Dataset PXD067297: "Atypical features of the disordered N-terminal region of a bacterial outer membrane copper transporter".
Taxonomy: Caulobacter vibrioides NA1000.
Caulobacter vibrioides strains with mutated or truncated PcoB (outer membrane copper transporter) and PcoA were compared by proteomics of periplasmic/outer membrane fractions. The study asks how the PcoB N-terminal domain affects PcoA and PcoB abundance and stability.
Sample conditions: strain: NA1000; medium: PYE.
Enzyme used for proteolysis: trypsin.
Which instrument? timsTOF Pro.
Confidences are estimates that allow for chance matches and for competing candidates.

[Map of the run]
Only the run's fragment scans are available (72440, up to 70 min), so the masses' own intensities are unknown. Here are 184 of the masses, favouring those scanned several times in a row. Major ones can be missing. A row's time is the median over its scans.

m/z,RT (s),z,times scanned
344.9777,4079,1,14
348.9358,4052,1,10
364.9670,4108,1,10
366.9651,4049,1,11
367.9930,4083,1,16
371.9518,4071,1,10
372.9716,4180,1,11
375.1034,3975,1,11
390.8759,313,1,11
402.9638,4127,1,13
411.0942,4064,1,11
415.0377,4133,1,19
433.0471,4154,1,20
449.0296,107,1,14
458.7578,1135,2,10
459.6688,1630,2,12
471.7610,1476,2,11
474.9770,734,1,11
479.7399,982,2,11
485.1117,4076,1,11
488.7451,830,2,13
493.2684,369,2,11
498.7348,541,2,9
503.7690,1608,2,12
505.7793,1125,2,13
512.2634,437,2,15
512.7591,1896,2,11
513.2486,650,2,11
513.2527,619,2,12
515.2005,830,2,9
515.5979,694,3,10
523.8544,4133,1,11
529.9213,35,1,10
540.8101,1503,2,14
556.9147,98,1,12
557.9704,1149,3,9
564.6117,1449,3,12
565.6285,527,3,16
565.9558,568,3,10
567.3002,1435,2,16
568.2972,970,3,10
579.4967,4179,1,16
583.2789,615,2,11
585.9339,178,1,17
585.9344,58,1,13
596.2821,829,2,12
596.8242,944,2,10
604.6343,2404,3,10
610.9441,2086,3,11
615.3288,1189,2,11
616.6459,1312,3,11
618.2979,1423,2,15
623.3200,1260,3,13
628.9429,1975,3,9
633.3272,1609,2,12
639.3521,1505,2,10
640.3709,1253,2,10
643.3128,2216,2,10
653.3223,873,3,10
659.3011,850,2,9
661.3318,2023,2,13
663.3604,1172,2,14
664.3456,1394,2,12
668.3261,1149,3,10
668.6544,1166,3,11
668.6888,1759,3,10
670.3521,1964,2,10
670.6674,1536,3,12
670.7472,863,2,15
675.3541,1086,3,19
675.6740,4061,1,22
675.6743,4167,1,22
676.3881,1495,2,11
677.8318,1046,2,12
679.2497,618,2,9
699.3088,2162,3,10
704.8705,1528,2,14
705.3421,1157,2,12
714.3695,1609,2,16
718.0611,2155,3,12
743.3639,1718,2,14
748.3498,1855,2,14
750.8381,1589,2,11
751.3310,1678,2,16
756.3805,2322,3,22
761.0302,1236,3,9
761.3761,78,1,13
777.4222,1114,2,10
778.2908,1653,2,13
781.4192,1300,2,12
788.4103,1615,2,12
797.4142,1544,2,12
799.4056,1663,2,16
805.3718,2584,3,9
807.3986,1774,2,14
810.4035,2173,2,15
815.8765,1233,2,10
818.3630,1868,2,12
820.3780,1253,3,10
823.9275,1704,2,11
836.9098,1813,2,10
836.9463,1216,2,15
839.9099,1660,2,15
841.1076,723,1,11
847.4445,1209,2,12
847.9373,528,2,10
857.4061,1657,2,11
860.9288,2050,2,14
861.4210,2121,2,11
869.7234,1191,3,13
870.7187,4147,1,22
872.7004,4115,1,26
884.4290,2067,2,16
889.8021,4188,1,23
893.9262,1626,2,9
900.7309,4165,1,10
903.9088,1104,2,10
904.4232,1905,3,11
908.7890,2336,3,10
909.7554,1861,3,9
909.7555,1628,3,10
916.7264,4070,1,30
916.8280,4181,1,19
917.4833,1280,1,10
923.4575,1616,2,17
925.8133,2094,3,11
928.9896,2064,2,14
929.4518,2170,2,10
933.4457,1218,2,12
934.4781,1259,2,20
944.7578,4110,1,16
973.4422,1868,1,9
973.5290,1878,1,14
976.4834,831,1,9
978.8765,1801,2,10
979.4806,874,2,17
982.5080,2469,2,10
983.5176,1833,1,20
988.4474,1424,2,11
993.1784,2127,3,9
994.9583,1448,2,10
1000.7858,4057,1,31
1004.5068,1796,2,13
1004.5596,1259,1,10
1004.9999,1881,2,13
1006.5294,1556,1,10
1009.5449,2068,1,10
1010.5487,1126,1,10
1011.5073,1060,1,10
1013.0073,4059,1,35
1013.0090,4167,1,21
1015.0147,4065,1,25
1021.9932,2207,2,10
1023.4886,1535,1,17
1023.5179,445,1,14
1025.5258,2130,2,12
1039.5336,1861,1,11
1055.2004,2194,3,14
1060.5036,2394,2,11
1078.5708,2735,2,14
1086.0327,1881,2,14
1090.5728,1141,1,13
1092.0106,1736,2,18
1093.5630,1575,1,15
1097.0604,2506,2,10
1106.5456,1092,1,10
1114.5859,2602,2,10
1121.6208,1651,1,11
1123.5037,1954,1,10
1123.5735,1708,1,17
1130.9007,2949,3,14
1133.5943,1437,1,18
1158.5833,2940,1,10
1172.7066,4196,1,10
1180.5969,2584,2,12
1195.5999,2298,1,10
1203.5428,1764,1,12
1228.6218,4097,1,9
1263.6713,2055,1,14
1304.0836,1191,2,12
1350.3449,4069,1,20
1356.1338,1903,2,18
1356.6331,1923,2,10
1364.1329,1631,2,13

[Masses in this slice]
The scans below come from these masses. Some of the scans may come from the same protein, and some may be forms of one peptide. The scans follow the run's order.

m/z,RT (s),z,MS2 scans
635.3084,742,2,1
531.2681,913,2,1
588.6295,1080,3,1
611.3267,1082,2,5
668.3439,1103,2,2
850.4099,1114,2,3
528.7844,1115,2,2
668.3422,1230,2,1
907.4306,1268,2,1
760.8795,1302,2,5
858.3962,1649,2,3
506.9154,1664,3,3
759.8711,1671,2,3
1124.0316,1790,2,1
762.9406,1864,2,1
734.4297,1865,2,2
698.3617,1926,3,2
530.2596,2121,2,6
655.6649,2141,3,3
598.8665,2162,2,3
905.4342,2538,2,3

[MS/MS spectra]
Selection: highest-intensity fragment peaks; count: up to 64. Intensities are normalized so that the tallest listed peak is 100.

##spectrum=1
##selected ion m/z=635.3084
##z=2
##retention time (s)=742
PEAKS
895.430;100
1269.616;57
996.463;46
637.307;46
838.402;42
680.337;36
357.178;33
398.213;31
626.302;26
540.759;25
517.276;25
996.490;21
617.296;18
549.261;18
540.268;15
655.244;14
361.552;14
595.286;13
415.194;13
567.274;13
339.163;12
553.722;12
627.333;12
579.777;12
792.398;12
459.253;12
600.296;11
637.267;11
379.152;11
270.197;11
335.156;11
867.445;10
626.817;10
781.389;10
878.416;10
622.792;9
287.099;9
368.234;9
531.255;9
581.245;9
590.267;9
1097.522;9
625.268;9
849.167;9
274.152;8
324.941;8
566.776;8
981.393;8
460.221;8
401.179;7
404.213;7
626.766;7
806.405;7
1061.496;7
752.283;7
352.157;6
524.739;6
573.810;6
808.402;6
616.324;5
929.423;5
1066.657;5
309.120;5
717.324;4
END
Putative peptide: TATTGGTYVQDR
ID confidence: high, 99%
Also possible: n/a
From: OAR protein (CCNA_00974, A0A0H3C6X0)
Ions assigned: b4-H2O 357.178, y3-NH3 401.179, y4 517.276, y10-H2O^2 540.268, y10-NH3^2 540.759, y10^2 549.261, b7 590.267, prec-H2O^2 626.302, y5 680.337, y6 781.389, y7 838.402, y8-NH3 878.416, y8 895.430, y9 996.463, y10 1097.522

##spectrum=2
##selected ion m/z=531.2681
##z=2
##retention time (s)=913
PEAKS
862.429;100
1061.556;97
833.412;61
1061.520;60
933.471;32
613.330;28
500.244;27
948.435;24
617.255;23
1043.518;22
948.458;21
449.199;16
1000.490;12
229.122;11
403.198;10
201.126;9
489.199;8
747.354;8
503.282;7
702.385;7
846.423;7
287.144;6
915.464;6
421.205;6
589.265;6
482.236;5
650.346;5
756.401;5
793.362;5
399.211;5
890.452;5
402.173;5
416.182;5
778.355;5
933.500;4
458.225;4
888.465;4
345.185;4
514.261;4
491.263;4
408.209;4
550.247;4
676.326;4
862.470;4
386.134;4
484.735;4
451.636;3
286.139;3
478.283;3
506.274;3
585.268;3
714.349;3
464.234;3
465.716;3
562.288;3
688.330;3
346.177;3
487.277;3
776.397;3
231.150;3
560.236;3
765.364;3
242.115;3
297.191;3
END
Putative peptide: LDGYITDKH
ID confidence: high, 99%
Also possible: n/a
From: OAR protein (CCNA_00974, A0A0H3C6X0)
Ions assigned: a2 201.126, b2 229.122, y4-NH3^2 242.115, b3 286.139, y7-H2O^2 408.209, a4 421.205, b4 449.199, y8-H2O^2 465.716, y4-H2O 482.236, y4 500.244, b5 562.288, y5 613.330, y6 776.397, b7 778.355, y7 833.412, y8 948.435, prec 1061.520

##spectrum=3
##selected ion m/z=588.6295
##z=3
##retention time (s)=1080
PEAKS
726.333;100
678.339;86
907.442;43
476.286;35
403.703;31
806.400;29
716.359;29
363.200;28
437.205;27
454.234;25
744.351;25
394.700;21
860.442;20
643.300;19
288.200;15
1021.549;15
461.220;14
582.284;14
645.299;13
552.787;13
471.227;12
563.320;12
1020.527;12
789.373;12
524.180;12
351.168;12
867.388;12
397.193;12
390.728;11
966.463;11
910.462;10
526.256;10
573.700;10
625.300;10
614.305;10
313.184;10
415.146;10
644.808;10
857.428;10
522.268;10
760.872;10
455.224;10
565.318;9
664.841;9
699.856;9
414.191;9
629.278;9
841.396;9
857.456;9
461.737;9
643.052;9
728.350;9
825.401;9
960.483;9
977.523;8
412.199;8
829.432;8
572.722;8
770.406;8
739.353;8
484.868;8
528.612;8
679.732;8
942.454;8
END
Putative peptide: DKSPNTTITQN[Deamidated]SLTSR
ID confidence: high, 98%
Also possible: n/a
From: OAR protein (CCNA_00974, A0A0H3C6X0)
Ions assigned: int KSP 313.184, y3 363.200, y7-H2O^2 394.700, y7^2 403.703, y8^2 454.234, b9-NH3^2 471.227, y4 476.286, y10-NH3^2 552.787, y5 563.320, b6-H2O 625.300, b6 643.300, b12^2 644.808, y6 678.339, a7 716.359, b7-H2O 726.333, b7 744.351, y14^2 760.872, y7-NH3 789.373, y7 806.400, b8 857.428, y8 907.442, y9 1020.527

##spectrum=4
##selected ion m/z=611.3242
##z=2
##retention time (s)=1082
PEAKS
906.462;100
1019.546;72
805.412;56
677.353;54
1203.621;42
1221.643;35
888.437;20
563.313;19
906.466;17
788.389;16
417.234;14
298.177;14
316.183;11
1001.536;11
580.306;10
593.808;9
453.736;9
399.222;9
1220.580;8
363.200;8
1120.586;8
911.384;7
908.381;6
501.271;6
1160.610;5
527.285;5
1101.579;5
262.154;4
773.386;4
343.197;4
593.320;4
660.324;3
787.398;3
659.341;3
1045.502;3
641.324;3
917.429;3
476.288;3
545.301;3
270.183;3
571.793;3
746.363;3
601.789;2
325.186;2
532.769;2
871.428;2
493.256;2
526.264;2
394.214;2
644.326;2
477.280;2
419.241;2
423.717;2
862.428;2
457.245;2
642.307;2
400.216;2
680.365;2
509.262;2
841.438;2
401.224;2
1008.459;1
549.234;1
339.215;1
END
Against scan 3, this peptide measures about 542.23 Da lighter. The peaks in common include scan 3's y3, y4 and y5.
Putative peptide: TTITQNSLTSR
ID confidence: high, 99%
Also possible: n/a
From: OAR protein (CCNA_00974, A0A0H3C6X0)
Ions assigned: y2 262.154, b3-H2O 298.177, b3 316.183, int ITQ-H2O 325.186, int ITQ 343.197, y3 363.200, y7-H2O^2 394.214, b4-H2O 399.222, b4 417.234, y8^2 453.736, y4 476.288, y9-H2O^2 501.271, b5-H2O 527.285, b5 545.301, y5 563.313, b6-H2O 641.324, b6-NH3 642.307, b6 659.341, y6-NH3 660.324, y6 677.353, b7 746.363, y7-H2O 787.398, y7-NH3 788.389, y7 805.412, b8-H2O 841.438, y8-H2O 888.437, y8 906.466, y9-H2O 1001.536, y9 1019.546, y10 1120.586, prec 1221.643

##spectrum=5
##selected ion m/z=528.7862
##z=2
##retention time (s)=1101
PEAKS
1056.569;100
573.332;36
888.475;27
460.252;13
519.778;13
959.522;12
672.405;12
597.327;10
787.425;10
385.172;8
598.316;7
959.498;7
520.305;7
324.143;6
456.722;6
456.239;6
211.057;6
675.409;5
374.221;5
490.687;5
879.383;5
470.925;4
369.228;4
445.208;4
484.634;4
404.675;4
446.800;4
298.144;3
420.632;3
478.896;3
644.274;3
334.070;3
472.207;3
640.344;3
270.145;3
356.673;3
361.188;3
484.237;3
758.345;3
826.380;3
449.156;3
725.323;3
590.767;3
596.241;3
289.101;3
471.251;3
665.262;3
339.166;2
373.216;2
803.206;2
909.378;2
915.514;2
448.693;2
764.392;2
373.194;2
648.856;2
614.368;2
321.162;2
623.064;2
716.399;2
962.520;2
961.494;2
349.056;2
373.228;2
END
Putative peptide: PATDVISPTR
ID confidence: high, 99%
Also possible: n/a
From: OAR protein (CCNA_00974, A0A0H3C6X0)
Ions assigned: b3 270.145, y3 373.216, b4 385.172, y4 460.252, y9-H2O^2 471.251, b5 484.237, prec-H2O^2 519.778, y5 573.332, b6 597.327, y6 672.405, y7 787.425, y8 888.475, y9 959.522, prec 1056.569

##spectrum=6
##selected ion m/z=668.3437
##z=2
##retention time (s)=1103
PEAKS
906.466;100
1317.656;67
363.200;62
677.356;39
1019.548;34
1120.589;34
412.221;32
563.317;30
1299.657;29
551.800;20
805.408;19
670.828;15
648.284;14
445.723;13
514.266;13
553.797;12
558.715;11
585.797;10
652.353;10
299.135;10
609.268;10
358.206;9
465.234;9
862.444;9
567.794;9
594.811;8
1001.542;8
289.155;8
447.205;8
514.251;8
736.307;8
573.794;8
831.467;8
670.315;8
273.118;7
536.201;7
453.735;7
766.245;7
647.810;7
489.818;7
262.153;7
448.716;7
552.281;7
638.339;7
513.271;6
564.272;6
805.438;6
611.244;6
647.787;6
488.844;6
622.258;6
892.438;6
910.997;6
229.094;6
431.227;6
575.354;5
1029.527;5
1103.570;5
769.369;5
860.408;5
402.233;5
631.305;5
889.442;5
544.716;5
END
Against scan 4, this peptide measures about 114.04 Da heavier. Shared peaks include scan 4's y3, y5, y6, y7, y8, y8^2, y9 and y10. Moved by the same mass: scan 4's b7 to 860.408 (b8 here).
Putative peptide: NTTITQNSLTSR
ID confidence: high, 99%
Also possible: n/a
From: OAR protein (CCNA_00974, A0A0H3C6X0)
Ions assigned: y2 262.153, a3 289.155, b3-H2O 299.135, y3 363.200, b4-H2O 412.221, y8^2 453.735, b5-H2O 513.271, b5-NH3 514.251, y10-H2O^2 551.800, y10-NH3^2 552.281, y5 563.317, y6 677.356, y7 805.408, b8 860.408, y8-NH3 889.442, y8 906.466, y9-H2O 1001.542, y9 1019.548, y10-NH3 1103.570, y10 1120.589

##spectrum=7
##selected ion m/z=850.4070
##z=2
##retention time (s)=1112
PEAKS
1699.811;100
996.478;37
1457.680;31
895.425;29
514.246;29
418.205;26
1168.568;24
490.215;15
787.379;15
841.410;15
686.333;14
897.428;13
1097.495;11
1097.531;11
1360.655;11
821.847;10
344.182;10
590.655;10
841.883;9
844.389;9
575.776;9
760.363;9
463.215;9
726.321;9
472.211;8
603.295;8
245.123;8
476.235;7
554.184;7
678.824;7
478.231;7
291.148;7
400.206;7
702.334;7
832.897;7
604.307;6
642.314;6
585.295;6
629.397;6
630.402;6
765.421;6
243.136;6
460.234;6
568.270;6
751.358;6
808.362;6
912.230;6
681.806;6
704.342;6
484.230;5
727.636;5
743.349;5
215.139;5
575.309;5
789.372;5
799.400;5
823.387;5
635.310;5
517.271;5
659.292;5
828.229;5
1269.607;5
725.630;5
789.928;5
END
Against scan 1, this peptide measures about 430.20 Da heavier. The peaks in common include scan 1's y4, y8, y9 and y10.
Putative peptide: LETSTATTGGTYVQDR
ID confidence: high, 99%
Also possible: n/a
From: OAR protein (CCNA_00974, A0A0H3C6X0)
Ions assigned: a2 215.139, b2 243.136, b3 344.182, y3 418.205, b5-H2O 514.246, y4 517.271, y11-H2O^2 575.776, b6-H2O 585.295, b6 603.295, y12^2 635.310, y13^2 678.824, b7-H2O 686.333, b7 704.342, b8-H2O 787.379, prec-H2O^2 841.410, prec-NH3^2 841.883, b9-H2O 844.389, y8 895.425, y9 996.478, y10 1097.531, y11 1168.568, y12 1269.607, y14 1457.680, prec 1699.811

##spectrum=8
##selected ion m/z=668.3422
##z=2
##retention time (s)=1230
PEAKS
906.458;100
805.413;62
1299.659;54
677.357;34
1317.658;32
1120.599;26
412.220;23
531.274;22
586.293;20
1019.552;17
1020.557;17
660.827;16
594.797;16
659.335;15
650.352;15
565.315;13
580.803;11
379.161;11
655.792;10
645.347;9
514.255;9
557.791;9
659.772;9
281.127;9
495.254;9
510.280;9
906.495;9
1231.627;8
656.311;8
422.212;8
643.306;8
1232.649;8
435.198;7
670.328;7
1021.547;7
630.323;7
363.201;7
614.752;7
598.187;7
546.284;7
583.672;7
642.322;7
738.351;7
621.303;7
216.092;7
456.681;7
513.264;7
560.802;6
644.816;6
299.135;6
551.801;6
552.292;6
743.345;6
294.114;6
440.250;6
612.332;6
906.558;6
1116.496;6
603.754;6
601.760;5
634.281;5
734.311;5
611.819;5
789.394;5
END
The same precursor as scan 6, but 2 min later. The peaks in common include scan 6's y3, y6, y7, y8, y9 and y10.
Putative peptide: NTTITQNSLTSR
ID confidence: high, 99%
Also possible: n/a
From: OAR protein (CCNA_00974, A0A0H3C6X0)
Ions assigned: b3-H2O 299.135, y3 363.201, b4-H2O 412.220, y9^2 510.280, b5-H2O 513.264, b5-NH3 514.255, b5 531.274, y5-NH3 546.284, y10-H2O^2 551.801, y10-NH3^2 552.292, y10^2 560.802, b6-NH3 642.322, b6 659.335, y6 677.357, y7 805.413, y8 906.458, y9 1019.552, y9+i 1020.557, y10 1120.599

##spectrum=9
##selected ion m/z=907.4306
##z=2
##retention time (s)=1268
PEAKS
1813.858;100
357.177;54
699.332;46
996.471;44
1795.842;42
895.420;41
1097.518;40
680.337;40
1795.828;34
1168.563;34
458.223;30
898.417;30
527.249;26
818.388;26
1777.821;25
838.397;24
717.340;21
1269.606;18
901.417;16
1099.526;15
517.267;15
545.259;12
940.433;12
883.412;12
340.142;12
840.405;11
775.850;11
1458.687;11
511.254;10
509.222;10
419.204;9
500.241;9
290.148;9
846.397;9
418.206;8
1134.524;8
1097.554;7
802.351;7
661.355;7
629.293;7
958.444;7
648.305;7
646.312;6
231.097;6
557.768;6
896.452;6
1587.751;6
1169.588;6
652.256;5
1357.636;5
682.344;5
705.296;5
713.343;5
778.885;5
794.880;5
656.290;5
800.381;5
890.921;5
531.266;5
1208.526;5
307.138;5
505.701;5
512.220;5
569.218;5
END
Relative to scan 7, this peptide measures about 114.05 Da heavier. Recurring here: scan 7's y3, y4, y8, y9, y10, y11 and y12. Shifted by that mass: scan 7's b2 to 357.177 (b3 here), b3 to 458.223 (b4 here), b6 to 717.340 (b7 here), b7 to 818.388 (b8 here).
Putative peptide: NLETSTATTGGTYVQDR
ID confidence: high, 99%
Also possible: n/a
From: OAR protein (CCNA_00974, A0A0H3C6X0)
Ions assigned: int ET 231.097, y2 290.148, b3 357.177, y3 418.206, b4 458.223, y4-NH3 500.241, y4 517.267, b5-H2O 527.249, b5 545.259, b6 646.312, y5 680.337, b7-H2O 699.332, b7 717.340, b8-H2O 800.381, b8 818.388, y7 838.397, y8 895.420, prec-H2O^2 898.417, b9-H2O 901.417, b10-H2O 958.444, y9 996.471, y10 1097.518, b12 1134.524, y11 1168.563, y12 1269.606, prec 1813.858

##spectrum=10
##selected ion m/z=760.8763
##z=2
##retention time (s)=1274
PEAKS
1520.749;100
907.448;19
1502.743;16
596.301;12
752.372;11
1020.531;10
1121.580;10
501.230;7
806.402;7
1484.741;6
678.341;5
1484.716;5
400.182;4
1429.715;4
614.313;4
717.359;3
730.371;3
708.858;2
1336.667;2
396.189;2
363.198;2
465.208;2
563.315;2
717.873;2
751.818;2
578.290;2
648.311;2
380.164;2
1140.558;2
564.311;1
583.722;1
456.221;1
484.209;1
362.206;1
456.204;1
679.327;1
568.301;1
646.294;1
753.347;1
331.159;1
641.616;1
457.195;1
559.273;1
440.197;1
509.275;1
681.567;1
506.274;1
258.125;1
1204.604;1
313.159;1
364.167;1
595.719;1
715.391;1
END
Against scan 3, this peptide measures about 243.13 Da lighter. Shared peaks include scan 3's y3, y5, y6, y7, y8 and y9. Shifted by that mass: scan 3's b6 to 400.182 (b4 here), b7 to 501.230 (b5 here), b8 to 614.313 (b6 here).
Putative peptide: SPNTTITQN[Deamidated]SLTSR
ID confidence: high, 98%
Also possible: n/a
From: OAR protein (CCNA_00974, A0A0H3C6X0)
Ions assigned: y3 363.198, b4 400.182, b5-NH3 484.209, b5 501.230, y5 563.315, b6-H2O 596.301, b6 614.313, y6 678.341, y13-NH3^2 708.858, y13^2 717.359, prec-NH3^2 752.372, y7 806.402, y8 907.448, y9 1020.531, y10 1121.580, b11-H2O 1140.558, y11-H2O 1204.604, y12 1336.667, prec 1520.749

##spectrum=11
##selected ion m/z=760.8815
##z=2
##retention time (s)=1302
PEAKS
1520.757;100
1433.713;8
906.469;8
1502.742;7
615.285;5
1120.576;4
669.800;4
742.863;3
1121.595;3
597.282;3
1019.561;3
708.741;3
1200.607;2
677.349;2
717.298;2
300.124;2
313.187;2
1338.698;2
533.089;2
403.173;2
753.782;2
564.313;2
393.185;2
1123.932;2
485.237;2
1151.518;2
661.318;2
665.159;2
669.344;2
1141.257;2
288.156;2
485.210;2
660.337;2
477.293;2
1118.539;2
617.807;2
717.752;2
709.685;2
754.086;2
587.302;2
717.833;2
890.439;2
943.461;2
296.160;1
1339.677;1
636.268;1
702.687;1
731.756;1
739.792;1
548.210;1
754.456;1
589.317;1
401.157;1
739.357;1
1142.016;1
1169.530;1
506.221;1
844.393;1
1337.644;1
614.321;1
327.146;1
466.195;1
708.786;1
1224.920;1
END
Against scan 6, this peptide measures about 185.08 Da heavier. The peaks in common include scan 6's y6, y8, y9 and y10.
Putative peptide: SPN[Deamidated]TTITQNSLTSR
ID confidence: medium, 70%
Also possible: n/a
From: OAR protein (CCNA_00974, A0A0H3C6X0), if the peptide is right
Ions assigned: b3 300.124, b4 401.157, a6 587.302, b6-H2O 597.282, b6 615.285, y6-NH3 660.337, y6 677.349, b8 844.393, y8 906.469, y9 1019.561, y10 1120.576, y13 1433.713

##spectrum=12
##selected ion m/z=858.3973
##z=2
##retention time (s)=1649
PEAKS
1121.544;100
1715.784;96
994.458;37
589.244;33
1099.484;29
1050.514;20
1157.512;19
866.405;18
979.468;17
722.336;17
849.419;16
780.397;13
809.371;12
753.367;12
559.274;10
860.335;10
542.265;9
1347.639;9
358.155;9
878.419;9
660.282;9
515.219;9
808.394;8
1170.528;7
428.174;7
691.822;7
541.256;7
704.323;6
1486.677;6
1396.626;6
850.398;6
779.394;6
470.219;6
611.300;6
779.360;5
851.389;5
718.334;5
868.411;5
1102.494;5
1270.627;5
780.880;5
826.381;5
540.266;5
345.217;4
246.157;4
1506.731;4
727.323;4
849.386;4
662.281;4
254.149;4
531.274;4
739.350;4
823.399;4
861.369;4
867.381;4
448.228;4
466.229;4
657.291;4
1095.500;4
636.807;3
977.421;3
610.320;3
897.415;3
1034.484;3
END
Putative peptide: ASAESLYQGGEN[Deamidated]YVAR
ID confidence: fairly high, 85%
Also possible: n/a
From: OAR protein (CCNA_00974, A0A0H3C6X0)
Ions assigned: y2 246.157, b5-H2O 428.174, a6 531.274, b6-H2O 541.256, b6 559.274, b7-H2O 704.323, b7 722.336, y14^2 779.360, y7 809.371, prec-H2O^2 849.386, b8 850.398, y8 866.405, y9-NH3 977.421, y9 994.458, y10 1157.512, y11 1270.627, y13 1486.677, prec 1715.784

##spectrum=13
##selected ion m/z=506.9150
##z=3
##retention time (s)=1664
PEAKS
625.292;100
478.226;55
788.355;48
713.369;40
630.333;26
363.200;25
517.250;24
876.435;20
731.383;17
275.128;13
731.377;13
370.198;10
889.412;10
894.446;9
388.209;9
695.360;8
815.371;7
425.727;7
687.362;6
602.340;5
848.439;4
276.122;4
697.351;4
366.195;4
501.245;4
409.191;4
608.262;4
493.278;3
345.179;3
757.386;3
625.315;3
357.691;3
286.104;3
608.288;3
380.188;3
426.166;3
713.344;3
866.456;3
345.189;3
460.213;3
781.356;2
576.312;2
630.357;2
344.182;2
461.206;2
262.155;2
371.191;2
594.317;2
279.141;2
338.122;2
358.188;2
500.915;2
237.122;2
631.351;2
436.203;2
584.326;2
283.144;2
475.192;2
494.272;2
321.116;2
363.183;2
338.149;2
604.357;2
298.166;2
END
Putative peptide: HHLELTYFDTSR
ID confidence: high, 99%
Also possible: n/a
From: OAR protein (CCNA_00974, A0A0H3C6X0)
Ions assigned: y2 262.155, b2 275.128, int ELT 344.182, y3-H2O 345.189, y3 363.200, b6^2 366.195, b3-H2O 370.198, b3 388.209, int YFD 426.166, y7-H2O^2 436.203, y4-H2O 460.213, y4-NH3 461.206, y4 478.226, int HLEL 493.278, prec-H2O^3 500.915, prec-NH3^3 501.245, b4 517.250, a5 602.340, y5-NH3 608.262, y5 625.292, b5 630.333, b6-H2O 713.369, b6 731.383, y6 788.355, a7 866.456, b7-H2O 876.435, y7 889.412, b7 894.446

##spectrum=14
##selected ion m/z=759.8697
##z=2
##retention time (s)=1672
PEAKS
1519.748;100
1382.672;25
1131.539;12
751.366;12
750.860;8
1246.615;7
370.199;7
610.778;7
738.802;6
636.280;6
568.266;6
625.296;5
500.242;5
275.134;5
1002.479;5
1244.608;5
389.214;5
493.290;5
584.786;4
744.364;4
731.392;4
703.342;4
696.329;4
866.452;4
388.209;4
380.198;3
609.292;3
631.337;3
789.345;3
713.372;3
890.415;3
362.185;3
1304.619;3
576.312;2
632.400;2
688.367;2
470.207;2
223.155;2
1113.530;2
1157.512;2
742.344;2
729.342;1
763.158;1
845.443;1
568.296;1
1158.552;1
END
The same neutral mass as scan 13, at another charge and at about the same time. Recurring here: scan 13's b3, b6 and y5.
Putative peptide: HHLELTYFDTSR
ID confidence: fairly high, 90%
Also possible: n/a
From: OAR protein (CCNA_00974, A0A0H3C6X0)
Ions assigned: b3-H2O 370.199, b3 388.209, y5 625.296, b6-H2O 713.372, b6 731.392, prec-H2O^2 750.860, prec-NH3^2 751.366, y8 1002.479, y9-H2O 1113.530, y9 1131.539, y10 1244.608

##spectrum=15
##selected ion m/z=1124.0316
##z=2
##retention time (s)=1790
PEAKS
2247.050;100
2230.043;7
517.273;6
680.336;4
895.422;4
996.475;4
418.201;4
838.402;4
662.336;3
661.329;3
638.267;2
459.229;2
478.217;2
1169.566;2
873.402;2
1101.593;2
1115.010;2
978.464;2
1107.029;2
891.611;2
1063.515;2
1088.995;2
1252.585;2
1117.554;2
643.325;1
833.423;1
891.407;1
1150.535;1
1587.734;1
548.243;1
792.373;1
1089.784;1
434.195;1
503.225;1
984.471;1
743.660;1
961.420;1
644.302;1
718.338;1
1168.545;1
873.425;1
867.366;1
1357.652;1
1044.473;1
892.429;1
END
Compared with scan 9, the neutral mass is about 433.20 Da heavier. Recurring here: that scan's y3, y4, y5, y7, y8, y9 and y11. Moved by the same mass: scan 9's b4 to 891.407 (b8 here), b5 to 978.464 (b9 here), b7 to 1150.535 (b11 here).
Putative peptide: ASFQNLETSTATTGGTYVQDR
ID confidence: high, 99%
Also possible: n/a
From: OAR protein (CCNA_00974, A0A0H3C6X0)
Ions assigned: y3 418.201, y4 517.273, b5 548.243, b6-H2O 643.325, b6-NH3 644.302, b6 661.329, y5-H2O 662.336, y5 680.336, y7 838.402, b8-H2O 873.402, b8 891.407, y8 895.422, b9-NH3 961.420, b9 978.464, y9 996.475, prec-H2O^2 1115.010, b11 1150.535, y11 1168.545, y12-NH3 1252.585, prec 2247.050

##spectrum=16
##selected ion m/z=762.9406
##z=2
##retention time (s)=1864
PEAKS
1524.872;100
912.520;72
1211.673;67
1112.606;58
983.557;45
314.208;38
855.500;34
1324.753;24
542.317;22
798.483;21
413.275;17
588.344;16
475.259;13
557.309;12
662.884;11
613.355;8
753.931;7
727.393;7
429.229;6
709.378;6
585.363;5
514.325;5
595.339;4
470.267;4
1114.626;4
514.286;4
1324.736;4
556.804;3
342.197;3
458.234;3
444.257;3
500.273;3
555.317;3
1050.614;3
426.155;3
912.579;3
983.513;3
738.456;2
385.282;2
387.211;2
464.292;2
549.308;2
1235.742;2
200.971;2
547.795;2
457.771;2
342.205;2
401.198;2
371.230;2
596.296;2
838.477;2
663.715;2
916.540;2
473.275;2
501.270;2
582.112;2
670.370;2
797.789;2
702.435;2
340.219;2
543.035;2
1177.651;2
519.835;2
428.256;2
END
Putative peptide: SLIVEAGGPIIK[Carbamidomethyl]DR
ID confidence: medium, 75%
Also possible: n/a
From: OAR protein (CCNA_00974, A0A0H3C6X0), if the peptide is right
Ions assigned: b3 314.208, a4 385.282, b4 413.275, y7^2 428.256, y3-NH3 458.234, y3 475.259, a5 514.325, b5 542.317, y10-H2O^2 547.795, y10^2 556.804, a6 585.363, y4 588.344, b6-H2O 595.339, b6 613.355, y12^2 662.884, b7 670.370, b8-H2O 709.378, b8 727.393, prec-H2O^2 753.931, y6 798.483, y7-NH3 838.477, y7 855.500, y8 912.520, y9 983.557, b11 1050.614, y10 1112.606, y11 1211.673, b12 1235.742, y12 1324.753, prec 1524.872

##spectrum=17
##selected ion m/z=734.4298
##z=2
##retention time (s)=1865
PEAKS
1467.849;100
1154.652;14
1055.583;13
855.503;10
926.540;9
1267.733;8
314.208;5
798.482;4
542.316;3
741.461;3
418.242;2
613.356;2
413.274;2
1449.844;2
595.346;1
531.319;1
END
Putative peptide: SLIVEAGGPIIKDR
ID confidence: high, 99%
Also possible: n/a
From: OAR protein (CCNA_00974, A0A0H3C6X0)
Ions assigned: b3 314.208, b4 413.274, y3 418.242, y4 531.319, b5 542.316, b6-H2O 595.346, b6 613.356, y6 741.461, y7 798.482, y8 855.503, y9 926.540, y10 1055.583, y11 1154.652, y12 1267.733, prec 1467.849

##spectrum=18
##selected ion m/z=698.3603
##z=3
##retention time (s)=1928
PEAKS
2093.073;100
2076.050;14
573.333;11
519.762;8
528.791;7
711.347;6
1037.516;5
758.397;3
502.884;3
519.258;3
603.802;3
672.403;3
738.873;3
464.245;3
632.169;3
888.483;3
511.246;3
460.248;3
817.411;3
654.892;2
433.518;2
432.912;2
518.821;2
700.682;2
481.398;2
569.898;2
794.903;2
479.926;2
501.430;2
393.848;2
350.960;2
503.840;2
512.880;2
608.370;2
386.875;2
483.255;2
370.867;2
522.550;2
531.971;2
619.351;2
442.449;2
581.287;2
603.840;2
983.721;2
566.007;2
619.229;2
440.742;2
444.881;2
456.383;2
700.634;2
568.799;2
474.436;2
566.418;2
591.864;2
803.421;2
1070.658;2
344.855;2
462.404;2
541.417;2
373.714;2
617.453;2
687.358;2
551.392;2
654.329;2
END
Relative to scan 5, the neutral mass is about 1036.50 Da heavier. Shared peaks include that scan's y4, y5, y6 and y8.
Putative peptide: KRDQFTFNPATDVISPTR
ID confidence: fairly high, 90%
Also possible: n/a
From: OAR protein (CCNA_00974, A0A0H3C6X0)
Ions assigned: y4 460.248, b8^2 519.258, y10^2 528.791, y5 573.333, y6 672.403, b12^2 711.347, b6-H2O 758.397, b14^2 817.411, y8 888.483, b8 1037.516, prec 2093.073

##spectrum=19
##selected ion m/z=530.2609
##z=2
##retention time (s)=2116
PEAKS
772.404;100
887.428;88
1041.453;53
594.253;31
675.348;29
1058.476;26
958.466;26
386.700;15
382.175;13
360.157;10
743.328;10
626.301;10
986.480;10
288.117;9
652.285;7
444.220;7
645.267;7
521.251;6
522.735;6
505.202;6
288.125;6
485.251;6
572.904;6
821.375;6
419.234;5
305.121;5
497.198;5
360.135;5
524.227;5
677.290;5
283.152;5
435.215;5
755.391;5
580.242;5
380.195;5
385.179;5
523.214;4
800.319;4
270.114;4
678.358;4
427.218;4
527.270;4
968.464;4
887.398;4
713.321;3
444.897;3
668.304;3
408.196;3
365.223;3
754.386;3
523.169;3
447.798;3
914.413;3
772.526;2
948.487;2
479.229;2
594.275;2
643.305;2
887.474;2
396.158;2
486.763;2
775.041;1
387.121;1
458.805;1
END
Putative peptide: TADPFYAFK
ID confidence: high, 99%
Also possible: n/a
From: OAR protein (CCNA_00974, A0A0H3C6X0)
Ions assigned: b3 288.117, int DPF 360.157, y3 365.223, int FYA 382.175, b4 385.179, y6^2 386.700, y7-H2O^2 435.215, y7^2 444.220, int PFYA 479.229, prec-H2O^2 521.251, int PFYAF 626.301, y5 675.348, b6-H2O 677.290, y6-NH3 755.391, y6 772.404, y7 887.428, y8 958.466

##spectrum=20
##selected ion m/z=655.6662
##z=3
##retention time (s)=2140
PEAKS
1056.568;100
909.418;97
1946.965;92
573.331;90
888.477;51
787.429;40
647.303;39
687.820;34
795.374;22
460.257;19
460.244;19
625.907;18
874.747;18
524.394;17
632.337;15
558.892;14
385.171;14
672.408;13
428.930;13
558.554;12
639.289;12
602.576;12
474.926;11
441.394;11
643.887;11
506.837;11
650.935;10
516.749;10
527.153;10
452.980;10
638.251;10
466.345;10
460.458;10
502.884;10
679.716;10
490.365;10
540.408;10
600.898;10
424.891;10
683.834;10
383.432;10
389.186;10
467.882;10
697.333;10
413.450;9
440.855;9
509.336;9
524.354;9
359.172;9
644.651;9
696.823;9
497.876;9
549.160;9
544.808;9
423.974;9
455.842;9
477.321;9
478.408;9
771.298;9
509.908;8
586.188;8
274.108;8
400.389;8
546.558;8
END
Relative to scan 18, the neutral mass is about 128.08 Da lighter. Recurring here: scan 18's y4, y5, y6 and y8. Shifted by that mass, divided by the ion's charge: that scan's b8 to 909.418 (b7 here), b12^2 to 647.303 (b11^2 here).
Putative peptide: RDQFTFNPATDVISPTR
ID confidence: fairly high, 90%
Also possible: n/a
From: OAR protein (CCNA_00974, A0A0H3C6X0)
Ions assigned: int FNP 359.172, int PATD 385.171, b6-H2O^2 389.186, y4 460.257, y5 573.331, b11^2 647.303, y6 672.408, b12-H2O^2 687.820, b12^2 696.823, y7 787.429, b6 795.374, y8 888.477, b7 909.418, y10 1056.568

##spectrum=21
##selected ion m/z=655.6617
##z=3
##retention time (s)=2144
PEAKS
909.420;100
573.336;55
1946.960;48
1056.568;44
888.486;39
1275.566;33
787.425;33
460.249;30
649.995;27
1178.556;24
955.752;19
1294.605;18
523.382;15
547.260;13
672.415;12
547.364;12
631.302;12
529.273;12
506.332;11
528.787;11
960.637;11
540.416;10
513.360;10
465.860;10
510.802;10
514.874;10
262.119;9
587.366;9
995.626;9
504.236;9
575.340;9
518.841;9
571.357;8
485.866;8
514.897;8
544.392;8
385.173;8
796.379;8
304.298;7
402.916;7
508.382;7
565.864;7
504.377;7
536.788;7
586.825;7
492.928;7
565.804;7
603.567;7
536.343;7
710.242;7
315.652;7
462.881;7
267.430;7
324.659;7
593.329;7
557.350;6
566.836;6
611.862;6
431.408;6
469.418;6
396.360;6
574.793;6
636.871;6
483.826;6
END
Same precursor as scan 20 and at about the same time. Recurring here: that scan's b7, y4, y5, y7, y8 and y10.
Putative peptide: RDQFTFNPATDVISPTR
ID confidence: high, 99%
Also possible: n/a
From: OAR protein (CCNA_00974, A0A0H3C6X0)
Ions assigned: int FN 262.119, b5-H2O^2 315.652, b5^2 324.659, int PATD 385.173, y4 460.249, y10^2 528.787, b4 547.260, y5 573.336, prec-NH3^3 649.995, y7 787.425, y8 888.486, b7 909.420, y10 1056.568, b10 1178.556, b11-H2O 1275.566

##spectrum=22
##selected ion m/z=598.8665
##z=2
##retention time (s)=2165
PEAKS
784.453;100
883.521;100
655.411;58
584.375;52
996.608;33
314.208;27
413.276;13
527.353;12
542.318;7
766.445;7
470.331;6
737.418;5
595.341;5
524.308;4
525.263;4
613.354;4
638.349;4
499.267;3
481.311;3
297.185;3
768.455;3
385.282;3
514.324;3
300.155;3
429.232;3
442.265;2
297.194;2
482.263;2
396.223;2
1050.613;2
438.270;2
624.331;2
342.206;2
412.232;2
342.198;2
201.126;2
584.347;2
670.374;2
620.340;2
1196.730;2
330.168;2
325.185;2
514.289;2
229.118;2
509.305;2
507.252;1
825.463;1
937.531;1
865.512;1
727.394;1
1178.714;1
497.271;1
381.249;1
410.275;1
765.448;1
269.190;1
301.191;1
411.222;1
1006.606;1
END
Against scan 17, the neutral mass is about 271.13 Da lighter. Recurring here: scan 17's b3, b4, b5 and b6. Moved by the same mass: scan 17's y6 to 470.331 (y4 here), y7 to 527.353 (y5 here), y8 to 584.375 (y6 here), y9 to 655.411 (y7 here), y10 to 784.453 (y8 here).
Putative peptide: SLIVEAGGPIIK
ID confidence: high, 99%
Also possible: n/a
From: OAR protein (CCNA_00974, A0A0H3C6X0)
Ions assigned: int VE 229.118, int VEA 300.155, b3 314.208, int GGPI 325.185, int GPII 381.249, a4 385.282, b4 413.276, y9^2 442.265, y4 470.331, a5 514.324, b5-H2O 524.308, y5 527.353, b5 542.318, y6 584.375, b6-H2O 595.341, b6 613.354, y7 655.411, b7 670.374, b8 727.394, y8-H2O 766.445, y8 784.453, y9-H2O 865.512, y9 883.521, b10 937.531, y10 996.608, b11 1050.613

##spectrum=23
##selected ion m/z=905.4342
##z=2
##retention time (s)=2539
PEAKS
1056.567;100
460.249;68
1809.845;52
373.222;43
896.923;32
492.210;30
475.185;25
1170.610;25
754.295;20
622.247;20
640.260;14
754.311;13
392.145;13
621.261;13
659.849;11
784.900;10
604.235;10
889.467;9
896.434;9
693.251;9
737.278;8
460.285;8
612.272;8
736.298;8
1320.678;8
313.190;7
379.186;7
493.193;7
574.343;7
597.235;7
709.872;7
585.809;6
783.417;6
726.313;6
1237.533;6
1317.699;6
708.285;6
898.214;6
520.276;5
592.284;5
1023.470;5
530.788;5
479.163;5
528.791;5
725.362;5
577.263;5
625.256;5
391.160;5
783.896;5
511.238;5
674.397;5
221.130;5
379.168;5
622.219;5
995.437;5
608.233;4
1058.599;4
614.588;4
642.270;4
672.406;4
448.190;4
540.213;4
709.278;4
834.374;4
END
Compared with scan 21, the neutral mass is about 155.11 Da lighter. Shared peaks include scan 21's y4, y10 and y10^2. Shifted by that mass: that scan's b4 to 392.145 (b3 here), b7 to 754.311 (b6 here).
Putative peptide: DQ[Deamidated]FTFNPATDVISPTR
ID confidence: fairly high, 95%
Also possible: n/a
From: OAR protein (CCNA_00974, A0A0H3C6X0)
Ions assigned: y3 373.222, b3 392.145, y4 460.249, b4-H2O 475.185, b4 493.193, y10-NH3^2 520.276, y10^2 528.791, y11^2 585.809, b5-H2O 622.247, b5 640.260, y6 672.406, y13^2 709.872, a6 726.313, b6-H2O 736.298, b6-NH3 737.278, b6 754.311, prec-H2O^2 896.434, prec-NH3^2 896.923, y10 1056.567, y11 1170.610, b11 1237.533, y12 1317.699

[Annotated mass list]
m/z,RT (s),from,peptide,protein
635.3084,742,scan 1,TATTGGTYVQDR,OAR protein (A0A0H3C6X0)
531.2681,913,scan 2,LDGYITDKH,OAR protein (A0A0H3C6X0)
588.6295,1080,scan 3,DKSPNTTITQN[Deamidated]SLTSR,OAR protein (A0A0H3C6X0)
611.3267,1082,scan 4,TTITQNSLTSR,OAR protein (A0A0H3C6X0)
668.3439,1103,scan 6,NTTITQNSLTSR,OAR protein (A0A0H3C6X0)
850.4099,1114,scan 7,LETSTATTGGTYVQDR,OAR protein (A0A0H3C6X0)
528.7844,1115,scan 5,PATDVISPTR,OAR protein (A0A0H3C6X0)
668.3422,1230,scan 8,NTTITQNSLTSR,OAR protein (A0A0H3C6X0)
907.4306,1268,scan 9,NLETSTATTGGTYVQDR,OAR protein (A0A0H3C6X0)
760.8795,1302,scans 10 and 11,SPNTTITQN[Deamidated]SLTSR,OAR protein (A0A0H3C6X0)
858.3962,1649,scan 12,ASAESLYQGGEN[Deamidated]YVAR,OAR protein (A0A0H3C6X0)
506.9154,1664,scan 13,HHLELTYFDTSR,OAR protein (A0A0H3C6X0)
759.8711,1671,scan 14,HHLELTYFDTSR,OAR protein (A0A0H3C6X0)
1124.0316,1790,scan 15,ASFQNLETSTATTGGTYVQDR,OAR protein (A0A0H3C6X0)
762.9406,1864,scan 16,SLIVEAGGPIIK[Carbamidomethyl]DR (uncertain),"OAR protein (A0A0H3C6X0), if the peptide is right"
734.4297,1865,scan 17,SLIVEAGGPIIKDR,OAR protein (A0A0H3C6X0)
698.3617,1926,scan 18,KRDQFTFNPATDVISPTR,OAR protein (A0A0H3C6X0)
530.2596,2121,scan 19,TADPFYAFK,OAR protein (A0A0H3C6X0)
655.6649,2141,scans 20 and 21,RDQFTFNPATDVISPTR,OAR protein (A0A0H3C6X0)
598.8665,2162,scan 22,SLIVEAGGPIIK,OAR protein (A0A0H3C6X0)
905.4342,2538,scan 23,DQ[Deamidated]FTFNPATDVISPTR,OAR protein (A0A0H3C6X0)

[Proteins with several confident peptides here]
- Scans 1, 2, 3, 4, 5, 6, 7, 8, 9, 10, 12, 13, 14, 15, 17, 18, 19, 20, 21, 22 and 23: 18 peptides of OAR protein (CCNA_00974, A0A0H3C6X0). These scans cover residues 287-302, 306-319, 326-375 and 378-411 of its 1055 residues. Scans 11 and 16 may belong here too.